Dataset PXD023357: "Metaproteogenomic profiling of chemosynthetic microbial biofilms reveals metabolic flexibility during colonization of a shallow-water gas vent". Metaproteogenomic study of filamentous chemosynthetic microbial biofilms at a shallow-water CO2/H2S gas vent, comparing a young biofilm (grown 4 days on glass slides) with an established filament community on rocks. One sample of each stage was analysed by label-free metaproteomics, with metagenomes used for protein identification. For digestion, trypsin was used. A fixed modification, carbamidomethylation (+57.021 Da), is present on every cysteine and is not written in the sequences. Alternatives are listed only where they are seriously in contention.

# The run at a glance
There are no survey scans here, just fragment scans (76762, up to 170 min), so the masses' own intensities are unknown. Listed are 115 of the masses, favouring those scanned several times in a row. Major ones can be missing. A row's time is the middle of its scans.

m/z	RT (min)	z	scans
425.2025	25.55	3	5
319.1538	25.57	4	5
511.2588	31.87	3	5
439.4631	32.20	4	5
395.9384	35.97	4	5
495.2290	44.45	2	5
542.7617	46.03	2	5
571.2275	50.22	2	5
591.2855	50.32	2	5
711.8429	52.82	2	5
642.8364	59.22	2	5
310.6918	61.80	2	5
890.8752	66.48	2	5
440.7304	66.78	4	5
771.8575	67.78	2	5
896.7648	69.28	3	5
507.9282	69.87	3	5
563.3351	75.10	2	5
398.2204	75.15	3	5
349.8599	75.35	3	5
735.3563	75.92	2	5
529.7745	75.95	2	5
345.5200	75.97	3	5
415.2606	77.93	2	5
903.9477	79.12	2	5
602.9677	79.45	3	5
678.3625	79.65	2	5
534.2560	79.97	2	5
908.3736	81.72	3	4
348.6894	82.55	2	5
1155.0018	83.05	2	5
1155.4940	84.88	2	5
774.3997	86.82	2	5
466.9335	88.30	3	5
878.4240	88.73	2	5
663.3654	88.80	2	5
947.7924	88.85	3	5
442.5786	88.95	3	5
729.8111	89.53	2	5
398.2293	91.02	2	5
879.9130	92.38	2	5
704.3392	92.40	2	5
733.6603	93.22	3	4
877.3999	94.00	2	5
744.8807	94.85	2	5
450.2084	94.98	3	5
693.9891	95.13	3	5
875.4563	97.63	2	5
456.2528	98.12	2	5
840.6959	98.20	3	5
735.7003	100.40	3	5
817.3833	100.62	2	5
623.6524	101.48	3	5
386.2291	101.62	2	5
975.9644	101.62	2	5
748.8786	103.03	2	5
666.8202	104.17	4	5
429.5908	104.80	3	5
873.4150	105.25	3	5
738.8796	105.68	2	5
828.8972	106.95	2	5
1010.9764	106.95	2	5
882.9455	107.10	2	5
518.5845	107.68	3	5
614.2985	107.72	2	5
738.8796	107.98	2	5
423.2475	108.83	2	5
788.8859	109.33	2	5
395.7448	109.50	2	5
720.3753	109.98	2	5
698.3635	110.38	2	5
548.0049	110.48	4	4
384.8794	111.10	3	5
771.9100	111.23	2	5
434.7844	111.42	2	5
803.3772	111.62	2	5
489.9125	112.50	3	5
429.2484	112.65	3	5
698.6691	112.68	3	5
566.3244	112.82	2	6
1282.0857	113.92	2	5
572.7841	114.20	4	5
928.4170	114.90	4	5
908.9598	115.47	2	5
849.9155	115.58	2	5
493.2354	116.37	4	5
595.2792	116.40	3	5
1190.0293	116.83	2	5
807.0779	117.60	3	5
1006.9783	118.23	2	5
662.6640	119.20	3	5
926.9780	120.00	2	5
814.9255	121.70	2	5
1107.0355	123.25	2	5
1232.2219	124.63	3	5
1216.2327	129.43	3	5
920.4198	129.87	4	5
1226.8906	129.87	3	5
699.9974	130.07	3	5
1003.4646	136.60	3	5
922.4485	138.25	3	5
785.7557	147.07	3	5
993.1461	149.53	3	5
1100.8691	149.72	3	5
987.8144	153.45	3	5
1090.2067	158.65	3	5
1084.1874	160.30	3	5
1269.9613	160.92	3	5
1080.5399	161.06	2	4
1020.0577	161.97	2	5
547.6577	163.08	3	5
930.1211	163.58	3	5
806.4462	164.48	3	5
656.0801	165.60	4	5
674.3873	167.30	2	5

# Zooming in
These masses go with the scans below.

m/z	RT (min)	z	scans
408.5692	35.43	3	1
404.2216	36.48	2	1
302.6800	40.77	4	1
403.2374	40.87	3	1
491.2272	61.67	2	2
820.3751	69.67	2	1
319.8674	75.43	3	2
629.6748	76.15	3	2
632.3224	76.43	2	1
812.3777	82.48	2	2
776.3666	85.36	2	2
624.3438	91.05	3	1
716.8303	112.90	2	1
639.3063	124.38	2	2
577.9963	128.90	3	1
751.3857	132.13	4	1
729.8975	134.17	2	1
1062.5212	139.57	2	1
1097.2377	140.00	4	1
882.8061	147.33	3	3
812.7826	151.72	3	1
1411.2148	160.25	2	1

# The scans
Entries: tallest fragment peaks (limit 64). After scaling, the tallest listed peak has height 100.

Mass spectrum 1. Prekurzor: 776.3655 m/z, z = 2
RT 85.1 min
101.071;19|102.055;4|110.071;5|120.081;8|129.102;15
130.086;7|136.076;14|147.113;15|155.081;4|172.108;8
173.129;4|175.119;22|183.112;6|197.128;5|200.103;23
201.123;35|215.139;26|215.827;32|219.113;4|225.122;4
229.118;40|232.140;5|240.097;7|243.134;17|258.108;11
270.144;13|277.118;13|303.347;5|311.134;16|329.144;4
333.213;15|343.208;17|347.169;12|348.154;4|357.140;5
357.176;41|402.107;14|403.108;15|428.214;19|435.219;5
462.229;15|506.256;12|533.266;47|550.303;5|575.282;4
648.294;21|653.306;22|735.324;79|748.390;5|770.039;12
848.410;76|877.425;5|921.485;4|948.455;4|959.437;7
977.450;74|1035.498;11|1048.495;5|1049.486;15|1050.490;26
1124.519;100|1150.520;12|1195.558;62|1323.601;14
Leading candidate: VEQAFELSDASAER [0.99]
Peak annotations:
ion	m/z
Q immonium	101.071
E immonium	102.055
F immonium	120.081
int(QA-CO)	172.108
y1	175.119
int(QA)	200.103
a2	201.123
int(EL-CO)	215.139
int(AF)	219.113
int(EL-H2O)	225.122
b2	229.118
int(EQ-H2O)	240.097
int(EL)	243.134
int(EQ)	258.108
int(FE)	277.118
int(EQA-H2O)	311.134
int(EQA)	329.144
int(QAF)	347.169
int(AFE)	348.154
b3	357.176
b4	428.214
y4	462.229
y5	533.266
b5	575.282
y6	648.294
y12-H2O(2+)	653.306
y7	735.324
y8	848.410
y9-H2O	959.437
y9	977.450
y10	1124.519
y11	1195.558

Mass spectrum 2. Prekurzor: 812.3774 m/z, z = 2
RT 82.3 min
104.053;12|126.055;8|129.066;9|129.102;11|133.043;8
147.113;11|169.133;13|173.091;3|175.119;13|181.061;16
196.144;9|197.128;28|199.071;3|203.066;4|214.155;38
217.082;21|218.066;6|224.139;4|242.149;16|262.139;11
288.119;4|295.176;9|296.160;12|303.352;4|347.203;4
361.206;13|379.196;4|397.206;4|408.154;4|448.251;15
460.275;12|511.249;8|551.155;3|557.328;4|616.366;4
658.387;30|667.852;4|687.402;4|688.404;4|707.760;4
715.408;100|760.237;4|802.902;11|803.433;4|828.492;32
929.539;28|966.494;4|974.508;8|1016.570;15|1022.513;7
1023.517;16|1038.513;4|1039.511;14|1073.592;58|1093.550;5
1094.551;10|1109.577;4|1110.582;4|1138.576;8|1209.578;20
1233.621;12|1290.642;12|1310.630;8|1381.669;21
Leading candidate: SDMGCGSTIGPITATR [0.99]
Peak annotations:
ion	m/z
M immonium	104.053
C(cam) immonium	133.043
int(TA)	173.091
y1	175.119
b2	203.066
y3	347.203
y4	448.251
b5	551.155
y6	658.387
y7	715.408
y8	828.492
y9	929.539
y10	1016.570
y11	1073.592
y12	1233.621
y13	1290.642

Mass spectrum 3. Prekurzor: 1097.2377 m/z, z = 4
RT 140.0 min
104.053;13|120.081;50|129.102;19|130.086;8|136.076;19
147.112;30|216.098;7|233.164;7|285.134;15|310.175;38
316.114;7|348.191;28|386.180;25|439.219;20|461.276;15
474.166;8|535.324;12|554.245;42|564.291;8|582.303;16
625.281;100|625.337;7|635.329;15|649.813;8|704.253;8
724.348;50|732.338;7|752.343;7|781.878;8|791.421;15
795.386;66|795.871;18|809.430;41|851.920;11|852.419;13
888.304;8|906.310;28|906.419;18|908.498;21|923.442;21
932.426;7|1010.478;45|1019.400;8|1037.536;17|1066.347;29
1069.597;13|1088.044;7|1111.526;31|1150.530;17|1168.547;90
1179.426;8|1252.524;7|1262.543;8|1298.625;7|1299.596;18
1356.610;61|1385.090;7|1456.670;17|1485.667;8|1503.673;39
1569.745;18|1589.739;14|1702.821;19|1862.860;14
Leading candidate: no reliable match

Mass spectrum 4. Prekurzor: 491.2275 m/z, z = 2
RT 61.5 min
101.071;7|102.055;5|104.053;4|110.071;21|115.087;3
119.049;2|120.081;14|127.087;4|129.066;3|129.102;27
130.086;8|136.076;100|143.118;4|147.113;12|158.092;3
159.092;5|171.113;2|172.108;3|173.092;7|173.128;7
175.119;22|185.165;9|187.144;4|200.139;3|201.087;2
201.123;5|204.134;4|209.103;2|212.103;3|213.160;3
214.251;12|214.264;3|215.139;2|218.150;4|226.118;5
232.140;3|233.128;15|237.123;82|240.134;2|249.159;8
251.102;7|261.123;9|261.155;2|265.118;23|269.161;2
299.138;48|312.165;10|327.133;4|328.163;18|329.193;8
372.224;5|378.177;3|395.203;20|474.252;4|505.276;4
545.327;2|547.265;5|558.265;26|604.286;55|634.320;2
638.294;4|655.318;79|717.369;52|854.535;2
Leading candidate: YYPYYGR [0.98]
Peak annotations:
ion	m/z
Y immonium	136.076
y1-NH3	158.092
y1	175.119
y2	232.140
int(YP-CO)	233.128
int(YP)	261.123
a2	299.138
b2	327.133
y5(2+)	328.163
y3-NH3	378.177
y3	395.203
y4	558.265
y5-NH3	638.294
y5	655.318

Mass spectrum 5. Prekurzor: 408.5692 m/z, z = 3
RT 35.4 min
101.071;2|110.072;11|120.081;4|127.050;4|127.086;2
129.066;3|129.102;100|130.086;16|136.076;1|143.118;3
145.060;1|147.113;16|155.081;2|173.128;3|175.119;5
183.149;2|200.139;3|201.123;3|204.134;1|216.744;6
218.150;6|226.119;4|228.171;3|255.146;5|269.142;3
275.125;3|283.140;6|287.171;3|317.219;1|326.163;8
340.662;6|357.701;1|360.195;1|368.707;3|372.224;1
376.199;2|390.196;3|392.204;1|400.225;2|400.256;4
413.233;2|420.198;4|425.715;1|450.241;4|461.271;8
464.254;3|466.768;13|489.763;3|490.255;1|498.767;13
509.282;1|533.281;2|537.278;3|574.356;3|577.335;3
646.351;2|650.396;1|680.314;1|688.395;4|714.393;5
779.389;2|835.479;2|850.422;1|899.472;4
Leading candidate: VKPGQHIM[+15.9949]VAK [0.99]
Peak annotations:
ion	m/z
Q immonium	101.071
H immonium	110.072
y1-H2O	129.102
y1-NH3	130.086
y1	147.113
y2-H2O	200.139
y2-NH3	201.123
y2	218.150
b2	228.171
int(PGQ)	283.140
y3	317.219
y6(2+)	357.701
int(IM[+15.9949]V)	360.195
y4-CH4SO	400.256
int(PGQH)	420.198
y8(2+)	450.241
y4	464.254
y9-CH4SO(2+)	466.768
y9-NH3(2+)	490.255
y9(2+)	498.767
int(PGQHI)	533.281
y5	577.335
y6-CH4SO	650.396
int(PGQHIM[+15.9949])	680.314
y6	714.393
y8-CH4SO	835.479
y8	899.472

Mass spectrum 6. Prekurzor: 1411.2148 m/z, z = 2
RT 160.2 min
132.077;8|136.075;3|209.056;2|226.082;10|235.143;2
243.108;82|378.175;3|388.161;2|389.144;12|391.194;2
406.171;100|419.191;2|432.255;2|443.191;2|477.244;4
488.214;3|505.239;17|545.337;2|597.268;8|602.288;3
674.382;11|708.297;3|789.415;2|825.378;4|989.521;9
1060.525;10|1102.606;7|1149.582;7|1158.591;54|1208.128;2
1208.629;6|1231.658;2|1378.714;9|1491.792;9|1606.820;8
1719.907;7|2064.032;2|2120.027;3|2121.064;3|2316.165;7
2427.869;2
Leading candidate: N[+0.9840]KYVPVGPMDIDLFELSLDEIREK [0.85] / another sequence or form [0.15]
Peak annotations:
ion	m/z
Y immonium	136.075
y3	432.255
y4	545.337
int(PVGPMD)	597.268
y5	674.382
y6	789.415
y8	989.521
y18(2+)	1060.525
y9	1102.606
y20-H2O(2+)	1149.582
y20(2+)	1158.591
y21(2+)	1208.128
y10	1231.658
y11	1378.714
y12	1491.792
y13	1606.820
y14	1719.907
y18	2120.027
y20	2316.165

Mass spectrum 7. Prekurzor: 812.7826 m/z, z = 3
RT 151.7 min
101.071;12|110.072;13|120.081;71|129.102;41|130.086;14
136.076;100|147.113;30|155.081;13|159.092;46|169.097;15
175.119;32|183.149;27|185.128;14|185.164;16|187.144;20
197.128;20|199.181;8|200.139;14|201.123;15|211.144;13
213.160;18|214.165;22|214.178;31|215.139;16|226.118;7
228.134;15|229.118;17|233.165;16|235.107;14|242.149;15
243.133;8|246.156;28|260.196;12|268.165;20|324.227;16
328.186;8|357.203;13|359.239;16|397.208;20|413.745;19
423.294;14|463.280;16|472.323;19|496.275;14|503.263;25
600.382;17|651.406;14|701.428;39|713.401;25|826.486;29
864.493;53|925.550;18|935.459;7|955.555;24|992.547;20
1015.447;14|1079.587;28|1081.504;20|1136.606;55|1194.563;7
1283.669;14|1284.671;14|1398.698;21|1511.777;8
Leading candidate: M[+15.9949]KQVPILVLDFGSQYTQLIAR [0.99]
Peak annotations:
ion	m/z
Q immonium	101.071
F immonium	120.081
Y immonium	136.076
y1	175.119
int(PI-CO)	183.149
int(IA)	185.128
int(LV-CO)	185.164
int(VP)	197.128
int(QV-CO)	200.139
int(LD-CO)	201.123
int(PI)	211.144
int(LV)	213.160
int(QV)	228.134
int(LD)	229.118
int(QL)	242.149
b4-H2O(2+)	243.133
y2	246.156
int(PIL)	324.227
int(VLD)	328.186
b6(2+)	357.203
y3	359.239
b7(2+)	413.745
int(VPIL)	423.294
b8(2+)	463.280
y4	472.323
b4	503.263
y5	600.382
int(PILVLD)	651.406
y6	701.428
b6	713.401
b7	826.486
y7	864.493
b8	925.550
y8	992.547
y9	1079.587
y10	1136.606
y11	1283.669
y11 M+1	1284.671
y12	1398.698
y13	1511.777

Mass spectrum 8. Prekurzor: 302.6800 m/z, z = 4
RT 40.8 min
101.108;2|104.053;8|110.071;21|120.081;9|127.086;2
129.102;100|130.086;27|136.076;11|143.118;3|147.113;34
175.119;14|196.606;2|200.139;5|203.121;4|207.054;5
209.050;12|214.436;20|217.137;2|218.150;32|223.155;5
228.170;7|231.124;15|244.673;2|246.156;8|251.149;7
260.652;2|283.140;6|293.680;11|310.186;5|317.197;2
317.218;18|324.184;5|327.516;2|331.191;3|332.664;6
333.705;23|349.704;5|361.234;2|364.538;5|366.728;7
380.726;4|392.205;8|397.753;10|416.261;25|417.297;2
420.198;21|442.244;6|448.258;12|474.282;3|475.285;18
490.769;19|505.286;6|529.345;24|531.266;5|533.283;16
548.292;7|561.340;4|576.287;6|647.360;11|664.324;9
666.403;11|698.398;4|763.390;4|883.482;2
Relative to scan 5, the neutral mass is about 15.99 Da lighter. Recurring here: that scan's b2, y1, y2 and y3. Moved by the same mass, divided by the ion's charge: scan 5's y4 to 448.258, y5 to 561.340, y6 to 698.398, y6(2+) to 349.704, y8 to 883.482.
Leading candidate: VKPGQHIMVAK [0.99]
Peak annotations:
ion	m/z
K immonium	101.108
M immonium	104.053
H immonium	110.071
y1-H2O	129.102
y1-NH3	130.086
y1	147.113
y2-H2O	200.139
y2	218.150
b2	228.170
int(PGQ)	283.140
y3	317.218
b6(2+)	324.184
y9(3+)	327.516
y6(2+)	349.704
b7(2+)	380.726
int(PGQH)	420.198
y8(2+)	442.244
y4	448.258
y9(2+)	490.769
int(PGQHI)	533.283
y5	561.340
b6	647.360
int(PGQHIM)	664.324
y6	698.398
y8	883.482

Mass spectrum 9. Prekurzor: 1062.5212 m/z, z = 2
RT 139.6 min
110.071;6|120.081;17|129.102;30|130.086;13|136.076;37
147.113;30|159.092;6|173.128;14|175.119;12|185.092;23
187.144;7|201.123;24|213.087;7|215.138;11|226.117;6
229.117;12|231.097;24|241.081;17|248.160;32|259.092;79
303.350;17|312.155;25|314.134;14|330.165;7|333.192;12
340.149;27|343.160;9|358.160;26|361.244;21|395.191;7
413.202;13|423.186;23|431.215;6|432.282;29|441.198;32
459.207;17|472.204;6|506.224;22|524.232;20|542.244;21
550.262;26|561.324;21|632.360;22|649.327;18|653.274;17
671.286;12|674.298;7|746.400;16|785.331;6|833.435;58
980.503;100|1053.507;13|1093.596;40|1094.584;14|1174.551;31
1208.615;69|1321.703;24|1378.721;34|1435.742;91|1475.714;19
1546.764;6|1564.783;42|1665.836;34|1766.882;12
Leading candidate: EEVTTEGGLDIFSNAEALTK [0.99]
Peak annotations:
ion	m/z
F immonium	120.081
y1-H2O	129.102
y1-NH3	130.086
y1	147.113
int(VT-CO)	173.128
int(LT-CO)	187.144
int(VT)	201.123
int(LT)	215.138
int(EV)	229.117
a2	231.097
b2-H2O	241.081
y2	248.160
b2	259.092
a3	330.165
b3-H2O	340.149
int(GGLD)	343.160
b3	358.160
y3	361.244
a4	431.215
y4	432.282
b4-H2O	441.198
b4	459.207
b5-H2O	542.244
y5	561.324
y6	632.360
b6-H2O	671.286
y7	746.400
b8-H2O	785.331
y8	833.435
y9	980.503
parent-H2O(2+)	1053.507
y10	1093.596
y11	1208.615
y12	1321.703
y13	1378.721
y14	1435.742
y15-H2O	1546.764
y15	1564.783
y16	1665.836
y17	1766.882

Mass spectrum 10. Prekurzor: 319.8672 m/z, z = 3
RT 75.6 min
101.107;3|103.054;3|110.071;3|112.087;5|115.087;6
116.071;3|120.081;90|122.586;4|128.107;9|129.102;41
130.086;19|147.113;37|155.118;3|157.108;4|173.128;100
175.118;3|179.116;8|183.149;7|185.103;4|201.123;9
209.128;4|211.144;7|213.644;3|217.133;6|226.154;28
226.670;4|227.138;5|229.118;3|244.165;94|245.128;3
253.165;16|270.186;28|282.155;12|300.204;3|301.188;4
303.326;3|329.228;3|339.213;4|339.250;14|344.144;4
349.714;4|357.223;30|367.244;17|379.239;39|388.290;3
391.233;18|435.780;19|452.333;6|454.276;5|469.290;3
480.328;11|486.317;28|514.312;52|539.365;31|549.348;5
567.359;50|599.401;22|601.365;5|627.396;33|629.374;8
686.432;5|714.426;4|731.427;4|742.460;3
Leading candidate: SIRPLFPK [0.75] / SLRPLFPK [0.25]
Peak annotations for the leading candidate:
ion	m/z
K immonium	101.107
R-NH3 immonium	112.087
F immonium	120.081
y2(2+)	122.586
y1-H2O	129.102
y1-NH3	130.086
y1	147.113
a2	173.128
b3(2+)	179.116
int(PL-CO)	183.149
b2	201.123
int(PL)	211.144
int(FP-CO)	217.133
y2-H2O	226.154
y2-NH3	227.138
y2	244.165
int(FP)	245.128
y5(2+)	301.188
a3	329.228
b3-H2O	339.213
b3	357.223
int(IRP)	367.244
y6(2+)	379.239
y3	391.233
y7(2+)	435.780
b4	454.276
int(IRPL)	480.328
int(RPLF)	514.312
a5	539.365
b5-H2O	549.348
b5	567.359
y5	601.365
a6	686.432
b6	714.426

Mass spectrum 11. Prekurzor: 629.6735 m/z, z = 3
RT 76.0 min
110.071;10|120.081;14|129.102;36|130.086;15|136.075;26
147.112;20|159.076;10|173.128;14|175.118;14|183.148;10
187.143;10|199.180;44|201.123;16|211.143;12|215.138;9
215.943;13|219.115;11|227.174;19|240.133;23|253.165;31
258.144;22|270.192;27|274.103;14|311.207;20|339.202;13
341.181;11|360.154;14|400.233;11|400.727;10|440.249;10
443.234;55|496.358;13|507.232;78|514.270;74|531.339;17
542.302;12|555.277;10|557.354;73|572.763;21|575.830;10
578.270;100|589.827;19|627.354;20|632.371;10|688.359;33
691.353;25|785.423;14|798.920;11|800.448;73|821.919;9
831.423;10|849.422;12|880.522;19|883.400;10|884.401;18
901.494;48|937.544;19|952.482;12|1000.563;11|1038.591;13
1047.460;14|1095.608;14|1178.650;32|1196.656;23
Leading candidate: IILRPASEGTGTIAGGAM[+15.9949]R [0.99]
Peak annotations:
ion	m/z
y1	175.118
a2	199.180
b2	227.174
int(SEG)	274.103
y5-CH4SO	443.234
b4	496.358
y5	507.232
y6-CH4SO	514.270
y6	578.270
b12-H2O(2+)	589.827
y7-CH4SO	627.354
y7	691.353
y9-CH4SO	785.423
y17-H2O(2+)	821.919
y9	849.422
b8	880.522
b9	937.544
b10	1038.591
b11	1095.608
b12-H2O	1178.650
b12	1196.656

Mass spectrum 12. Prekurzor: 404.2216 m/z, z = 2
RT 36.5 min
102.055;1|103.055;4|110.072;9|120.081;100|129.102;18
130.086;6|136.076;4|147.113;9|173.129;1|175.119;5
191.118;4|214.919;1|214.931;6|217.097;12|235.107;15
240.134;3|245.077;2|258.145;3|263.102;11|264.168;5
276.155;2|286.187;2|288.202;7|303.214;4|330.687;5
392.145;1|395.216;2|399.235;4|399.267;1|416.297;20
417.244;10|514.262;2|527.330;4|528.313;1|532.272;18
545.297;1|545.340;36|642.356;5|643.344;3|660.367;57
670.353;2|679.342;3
Leading candidate: no reliable match

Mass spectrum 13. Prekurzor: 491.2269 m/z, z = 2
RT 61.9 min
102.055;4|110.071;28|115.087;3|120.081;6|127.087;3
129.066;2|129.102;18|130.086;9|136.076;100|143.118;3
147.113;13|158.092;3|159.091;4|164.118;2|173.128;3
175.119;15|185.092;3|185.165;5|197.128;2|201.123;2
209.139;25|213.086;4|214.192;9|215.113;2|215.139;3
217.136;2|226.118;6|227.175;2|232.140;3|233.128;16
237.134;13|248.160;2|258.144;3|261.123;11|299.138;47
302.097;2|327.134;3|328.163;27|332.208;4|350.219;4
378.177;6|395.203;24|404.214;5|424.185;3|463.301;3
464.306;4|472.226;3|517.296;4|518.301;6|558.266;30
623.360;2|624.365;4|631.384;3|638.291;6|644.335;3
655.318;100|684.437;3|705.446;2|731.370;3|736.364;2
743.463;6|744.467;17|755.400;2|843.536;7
Same precursor as scan 4 and at about the same time. Recurring here: that scan's b2, y1, y2, y3, y4, y5 and y5(2+).
Leading candidate: YYPYYGR [0.98]
Peak annotations:
ion	m/z
Y immonium	136.076
y1-NH3	158.092
y1	175.119
y2-NH3	215.113
y2	232.140
int(YP-CO)	233.128
int(YP)	261.123
a2	299.138
b2	327.134
y5(2+)	328.163
y3-NH3	378.177
y3	395.203
b3	424.185
y4	558.266
y5-NH3	638.291
y5	655.318

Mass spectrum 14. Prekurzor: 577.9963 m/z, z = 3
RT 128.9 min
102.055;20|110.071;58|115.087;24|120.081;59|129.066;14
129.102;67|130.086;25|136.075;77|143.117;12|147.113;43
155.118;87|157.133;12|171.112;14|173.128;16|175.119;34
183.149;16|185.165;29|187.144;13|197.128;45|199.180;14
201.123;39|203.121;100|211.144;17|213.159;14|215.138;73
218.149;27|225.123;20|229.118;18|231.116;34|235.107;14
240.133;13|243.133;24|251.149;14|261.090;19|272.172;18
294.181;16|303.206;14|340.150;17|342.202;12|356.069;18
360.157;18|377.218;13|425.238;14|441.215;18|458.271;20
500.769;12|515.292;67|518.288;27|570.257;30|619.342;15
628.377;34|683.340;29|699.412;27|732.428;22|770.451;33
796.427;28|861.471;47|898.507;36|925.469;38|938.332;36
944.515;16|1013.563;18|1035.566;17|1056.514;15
Leading candidate: no reliable match

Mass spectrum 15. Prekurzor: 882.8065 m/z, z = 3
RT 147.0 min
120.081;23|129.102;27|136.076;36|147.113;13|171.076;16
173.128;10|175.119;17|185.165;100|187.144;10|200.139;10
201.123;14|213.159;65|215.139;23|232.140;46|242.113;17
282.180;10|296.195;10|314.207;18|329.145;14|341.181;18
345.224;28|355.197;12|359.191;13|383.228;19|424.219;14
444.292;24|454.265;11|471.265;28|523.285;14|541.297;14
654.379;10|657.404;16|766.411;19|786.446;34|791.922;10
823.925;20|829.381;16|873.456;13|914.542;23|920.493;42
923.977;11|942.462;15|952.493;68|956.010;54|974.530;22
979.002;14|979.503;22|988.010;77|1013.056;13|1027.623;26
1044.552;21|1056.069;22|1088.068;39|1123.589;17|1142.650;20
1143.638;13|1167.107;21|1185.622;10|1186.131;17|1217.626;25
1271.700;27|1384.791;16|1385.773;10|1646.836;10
Leading candidate: VLTSASIAGTVDM[+15.9949]LEDLKENVVIGR [0.99]
Peak annotations:
ion	m/z
int(SI-CO)	173.128
y1	175.119
a2	185.165
int(LT-CO)	187.144
int(SI)	201.123
b2	213.159
int(LT)	215.139
y2	232.140
b3-H2O	296.195
b3	314.207
y3	345.224
int(SASI)	359.191
b4-H2O	383.228
y4	444.292
b5-H2O	454.265
b6-H2O	541.297
b7-H2O	654.379
y6	657.404
y13(2+)	766.411
y7	786.446
y14-CH4SO(2+)	791.922
y14(2+)	823.925
y15(2+)	873.456
y8	914.542
y17-CH4SO(2+)	920.493
y16(2+)	923.977
y17(2+)	952.493
y18-CH4SO(2+)	956.010
y18-H2O(2+)	979.002
y18-NH3(2+)	979.503
y18(2+)	988.010
y9	1027.623
y19(2+)	1044.552
y20-CH4SO(2+)	1056.069
y20(2+)	1088.068
y21(2+)	1123.589
y10	1142.650
y22(2+)	1167.107
y23-CH4SO(2+)	1185.622
y23-CH4SO(2+) M+1	1186.131
y23(2+)	1217.626
y11	1271.700
y14	1646.836

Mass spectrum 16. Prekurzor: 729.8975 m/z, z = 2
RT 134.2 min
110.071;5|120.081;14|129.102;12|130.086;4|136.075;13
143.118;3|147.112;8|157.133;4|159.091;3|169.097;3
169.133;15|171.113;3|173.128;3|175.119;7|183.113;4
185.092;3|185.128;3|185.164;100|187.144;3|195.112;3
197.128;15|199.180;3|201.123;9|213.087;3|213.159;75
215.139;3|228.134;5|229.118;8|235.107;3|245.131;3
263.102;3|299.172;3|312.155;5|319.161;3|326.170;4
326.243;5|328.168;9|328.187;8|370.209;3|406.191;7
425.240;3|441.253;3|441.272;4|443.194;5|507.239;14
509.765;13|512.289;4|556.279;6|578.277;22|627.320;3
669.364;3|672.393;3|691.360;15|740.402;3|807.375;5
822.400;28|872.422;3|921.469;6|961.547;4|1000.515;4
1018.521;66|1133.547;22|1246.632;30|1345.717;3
Leading candidate: no peptide assigned

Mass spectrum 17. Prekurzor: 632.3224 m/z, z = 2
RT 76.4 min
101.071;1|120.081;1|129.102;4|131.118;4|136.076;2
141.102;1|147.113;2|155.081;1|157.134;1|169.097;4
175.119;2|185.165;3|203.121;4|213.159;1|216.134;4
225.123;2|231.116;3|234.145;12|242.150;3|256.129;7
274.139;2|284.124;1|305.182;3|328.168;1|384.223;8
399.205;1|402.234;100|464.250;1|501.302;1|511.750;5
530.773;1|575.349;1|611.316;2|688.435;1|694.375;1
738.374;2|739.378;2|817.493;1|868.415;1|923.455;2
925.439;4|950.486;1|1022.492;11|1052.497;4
Leading candidate: IQPGEGAFYGPK [0.50] / LQPGEGAFYGPK [0.50]
Peak annotations for the leading candidate:
ion	m/z
Q immonium	101.071
F immonium	120.081
y1-H2O	129.102
Y immonium	136.076
y1	147.113
b2-NH3	225.123
b2	242.150
y4	464.250
y10(2+)	511.750
y5	611.316
y7	739.378
y8	868.415
y9	925.439
y10	1022.492

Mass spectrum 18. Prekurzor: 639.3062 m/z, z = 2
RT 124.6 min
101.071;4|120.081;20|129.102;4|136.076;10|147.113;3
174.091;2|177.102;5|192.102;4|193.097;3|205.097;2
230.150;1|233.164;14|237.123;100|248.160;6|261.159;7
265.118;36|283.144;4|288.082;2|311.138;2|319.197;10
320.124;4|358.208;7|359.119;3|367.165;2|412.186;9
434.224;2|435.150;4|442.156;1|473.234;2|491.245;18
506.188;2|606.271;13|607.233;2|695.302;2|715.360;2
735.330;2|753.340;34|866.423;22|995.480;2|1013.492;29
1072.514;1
Leading candidate: GFDIEELDPNK selected as M+1 [0.90]
Peak annotations:
ion	m/z
F immonium	120.081
y1-H2O	129.102
y1	147.113
a2	177.102
b2	205.097
b3	320.124
y3	358.208
y4	473.234
y6	715.360
y9	1072.514

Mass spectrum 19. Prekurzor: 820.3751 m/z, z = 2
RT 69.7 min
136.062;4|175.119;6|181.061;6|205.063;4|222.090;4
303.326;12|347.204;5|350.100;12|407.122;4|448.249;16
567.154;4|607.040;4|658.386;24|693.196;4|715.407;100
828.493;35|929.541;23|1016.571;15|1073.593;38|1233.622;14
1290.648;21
Against scan 2, the neutral mass is about 16.00 Da heavier. Recurring here: that scan's y6, y7, y8, y9, y10, y11, y12 and y13. Moved by the same mass: that scan's b5 to 567.154.
Leading candidate: SDM[+15.9949]GCGSTIGPITATR [0.99]
Peak annotations:
ion	m/z
y1	175.119
int(M[+15.9949]G)	205.063
y3	347.204
b3	350.100
b4	407.122
y4	448.249
b5	567.154
y6	658.386
b7-H2O	693.196
y7	715.407
y8	828.493
y9	929.541
y10	1016.571
y11	1073.593
y12	1233.622
y13	1290.648

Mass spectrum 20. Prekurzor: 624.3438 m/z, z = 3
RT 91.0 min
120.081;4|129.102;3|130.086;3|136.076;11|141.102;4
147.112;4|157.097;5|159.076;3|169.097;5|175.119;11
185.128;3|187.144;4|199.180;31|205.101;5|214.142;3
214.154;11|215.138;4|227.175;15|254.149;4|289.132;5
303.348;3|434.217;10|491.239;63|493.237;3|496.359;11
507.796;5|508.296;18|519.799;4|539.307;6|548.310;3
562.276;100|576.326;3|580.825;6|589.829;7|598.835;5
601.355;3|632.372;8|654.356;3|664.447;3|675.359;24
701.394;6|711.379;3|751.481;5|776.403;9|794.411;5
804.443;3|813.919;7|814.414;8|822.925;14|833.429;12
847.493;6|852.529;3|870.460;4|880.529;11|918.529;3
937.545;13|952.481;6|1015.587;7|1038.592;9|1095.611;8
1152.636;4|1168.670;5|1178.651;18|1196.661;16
Relative to scan 11, this peptide measures about 15.99 Da lighter. The peaks in common include that scan's b2, b4, b8, b9, b10, b11, b12 and y1. Shifted by that mass: that scan's y5 to 491.239, y6 to 562.276, y7 to 675.359, y9 to 833.429.
Leading candidate: IILRPASEGTGTIAGGAMR [0.99]
Peak annotations:
ion	m/z
int(PA-CO)	141.102
int(AS)	159.076
int(PA)	169.097
y1	175.119
int(IA)	185.128
int(TI-CO)	187.144
a2	199.180
int(TI)	215.138
b2	227.175
y2-NH3	289.132
y4	434.217
y5	491.239
b4	496.359
b10(2+)	519.799
b11-H2O(2+)	539.307
b11(2+)	548.310
y6	562.276
b12-H2O(2+)	589.829
b12(2+)	598.835
b6	664.447
y7	675.359
b7	751.481
y8	776.403
y17-H2O(2+)	813.919
y17-NH3(2+)	814.414
y17(2+)	822.925
y9	833.429
a8	852.529
y18-H2O(2+)	870.460
b8	880.529
b9	937.545
b10	1038.592
b11	1095.611
a12	1168.670
b12-H2O	1178.651
b12	1196.661

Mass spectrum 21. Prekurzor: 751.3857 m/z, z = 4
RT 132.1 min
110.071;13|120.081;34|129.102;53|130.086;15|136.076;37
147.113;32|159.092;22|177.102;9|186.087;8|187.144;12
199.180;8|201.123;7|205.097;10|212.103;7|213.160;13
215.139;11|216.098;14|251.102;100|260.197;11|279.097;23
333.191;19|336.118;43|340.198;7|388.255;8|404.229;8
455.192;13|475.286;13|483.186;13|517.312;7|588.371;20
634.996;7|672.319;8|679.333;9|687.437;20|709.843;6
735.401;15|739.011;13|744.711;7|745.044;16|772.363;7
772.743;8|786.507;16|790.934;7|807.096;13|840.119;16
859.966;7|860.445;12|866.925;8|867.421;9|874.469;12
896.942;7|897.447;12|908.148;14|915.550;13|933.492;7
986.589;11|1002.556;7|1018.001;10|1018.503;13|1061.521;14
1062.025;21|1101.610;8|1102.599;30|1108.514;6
Leading candidate: DYGFVSQPNKFHALTGHDAEVVLSGALK selected as M+2 [0.85] / DYGFVSQ[+0.9840]PNKFHALTGHDAEVVLSGALK selected as M+1 [0.05]
Peak annotations for the leading candidate:
ion	m/z
H immonium	110.071
F immonium	120.081
y1-H2O	129.102
y1-NH3	130.086
Y immonium	136.076
y1	147.113
int(GF-CO)	177.102
int(LT-CO)	187.144
int(LS)	201.123
int(GF)	205.097
int(PN)	212.103
int(VL)	213.160
int(LT)	215.139
int(SQ)	216.098
a2	251.102
y2	260.197
b2	279.097
b3	336.118
int(PNK)	340.198
y4	388.255
a4	455.192
y5	475.286
b4	483.186
y6	588.371
b18(3+)	672.319
y7	687.437
y21(3+)	735.401
b20(3+)	739.011
y8	786.507
y16(2+)	790.934
y23(3+)	807.096
y24(3+)	840.119
y26(3+)	908.148
y9	915.550
y10	986.589
y11	1101.610
y21(2+)	1102.599

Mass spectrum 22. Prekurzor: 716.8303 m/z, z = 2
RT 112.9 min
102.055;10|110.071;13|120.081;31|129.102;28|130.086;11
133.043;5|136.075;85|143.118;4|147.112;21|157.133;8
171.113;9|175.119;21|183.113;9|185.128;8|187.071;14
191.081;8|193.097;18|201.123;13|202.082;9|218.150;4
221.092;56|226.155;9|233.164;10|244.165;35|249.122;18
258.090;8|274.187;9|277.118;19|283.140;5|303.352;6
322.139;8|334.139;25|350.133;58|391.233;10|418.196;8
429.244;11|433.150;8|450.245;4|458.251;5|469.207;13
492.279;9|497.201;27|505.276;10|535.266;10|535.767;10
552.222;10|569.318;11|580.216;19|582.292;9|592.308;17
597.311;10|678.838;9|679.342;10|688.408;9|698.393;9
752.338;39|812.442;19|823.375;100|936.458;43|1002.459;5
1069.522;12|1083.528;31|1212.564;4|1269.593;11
Leading candidate: YGEFIACSNFPK [0.99]
Peak annotations:
ion	m/z
E immonium	102.055
F immonium	120.081
y1-H2O	129.102
y1-NH3	130.086
C(cam) immonium	133.043
Y immonium	136.075
y1	147.112
int(IA-CO)	157.133
int(IA)	185.128
int(GE)	187.071
a2	193.097
int(SN)	202.082
b2	221.092
y2-H2O	226.155
y2	244.165
int(EF-CO)	249.122
int(EF)	277.118
a3	322.139
int(GEF)	334.139
b3	350.133
y3	391.233
int(ACSN)	433.150
a4	469.207
b4	497.201
y4	505.276
y5	592.308
y6	752.338
y7	823.375
y8	936.458
y9	1083.528
y10	1212.564
y11	1269.593

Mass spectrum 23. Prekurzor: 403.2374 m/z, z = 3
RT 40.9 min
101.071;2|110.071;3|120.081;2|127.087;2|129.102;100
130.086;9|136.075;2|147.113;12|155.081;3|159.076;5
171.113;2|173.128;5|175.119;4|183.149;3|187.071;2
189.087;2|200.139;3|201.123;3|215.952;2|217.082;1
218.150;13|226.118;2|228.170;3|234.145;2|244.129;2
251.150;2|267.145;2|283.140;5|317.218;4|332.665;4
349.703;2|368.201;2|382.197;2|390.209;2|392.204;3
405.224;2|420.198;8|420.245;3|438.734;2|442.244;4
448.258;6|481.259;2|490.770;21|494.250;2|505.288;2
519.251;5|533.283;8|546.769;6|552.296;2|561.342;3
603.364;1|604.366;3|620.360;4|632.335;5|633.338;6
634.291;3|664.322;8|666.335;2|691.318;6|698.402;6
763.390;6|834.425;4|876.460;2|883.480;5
The same neutral mass as scan 8, at another charge and at about the same time. Recurring here: scan 8's y3, y4, y5, y6, y6(2+), y8, y8(2+) and y9(2+).
Leading candidate: VKPGQHIMVAK [0.99]
Peak annotations:
ion	m/z
Q immonium	101.071
H immonium	110.071
y1-H2O	129.102
y1-NH3	130.086
y1	147.113
y2-H2O	200.139
y2-NH3	201.123
y2	218.150
b2	228.170
int(PGQ)	283.140
y3	317.218
y6(2+)	349.703
y7-NH3(2+)	405.224
int(PGQH)	420.198
y8(2+)	442.244
y4	448.258
int(HIMV)	481.259
y9(2+)	490.770
int(PGQHI)	533.283
y5	561.342
int(PGQHIM)	664.322
y6	698.402
y8	883.480

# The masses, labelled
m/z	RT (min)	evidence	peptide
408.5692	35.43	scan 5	VKPGQHIM[+15.9949]VAK
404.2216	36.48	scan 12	unknown
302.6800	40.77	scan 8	VKPGQHIMVAK
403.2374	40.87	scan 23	VKPGQHIMVAK
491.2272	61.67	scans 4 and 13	YYPYYGR
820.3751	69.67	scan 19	SDM[+15.9949]GCGSTIGPITATR
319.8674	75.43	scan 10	SIRPLFPK (I or L uncertain)
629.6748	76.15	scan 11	IILRPASEGTGTIAGGAM[+15.9949]R
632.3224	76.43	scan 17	IQPGEGAFYGPK (I or L uncertain)
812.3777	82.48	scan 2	SDMGCGSTIGPITATR
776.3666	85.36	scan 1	VEQAFELSDASAER
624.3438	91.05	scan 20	IILRPASEGTGTIAGGAMR
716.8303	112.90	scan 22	YGEFIACSNFPK
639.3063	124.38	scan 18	GFDIEELDPNK selected as M+1
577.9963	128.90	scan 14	unknown
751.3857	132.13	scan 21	DYGFVSQPNKFHALTGHDAEVVLSGALK selected as M+2
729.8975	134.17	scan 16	unknown
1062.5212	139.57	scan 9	EEVTTEGGLDIFSNAEALTK
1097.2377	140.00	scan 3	unknown
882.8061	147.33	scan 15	VLTSASIAGTVDM[+15.9949]LEDLKENVVIGR
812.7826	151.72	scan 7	M[+15.9949]KQVPILVLDFGSQYTQLIAR
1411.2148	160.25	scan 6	N[+0.9840]KYVPVGPMDIDLFELSLDEIREK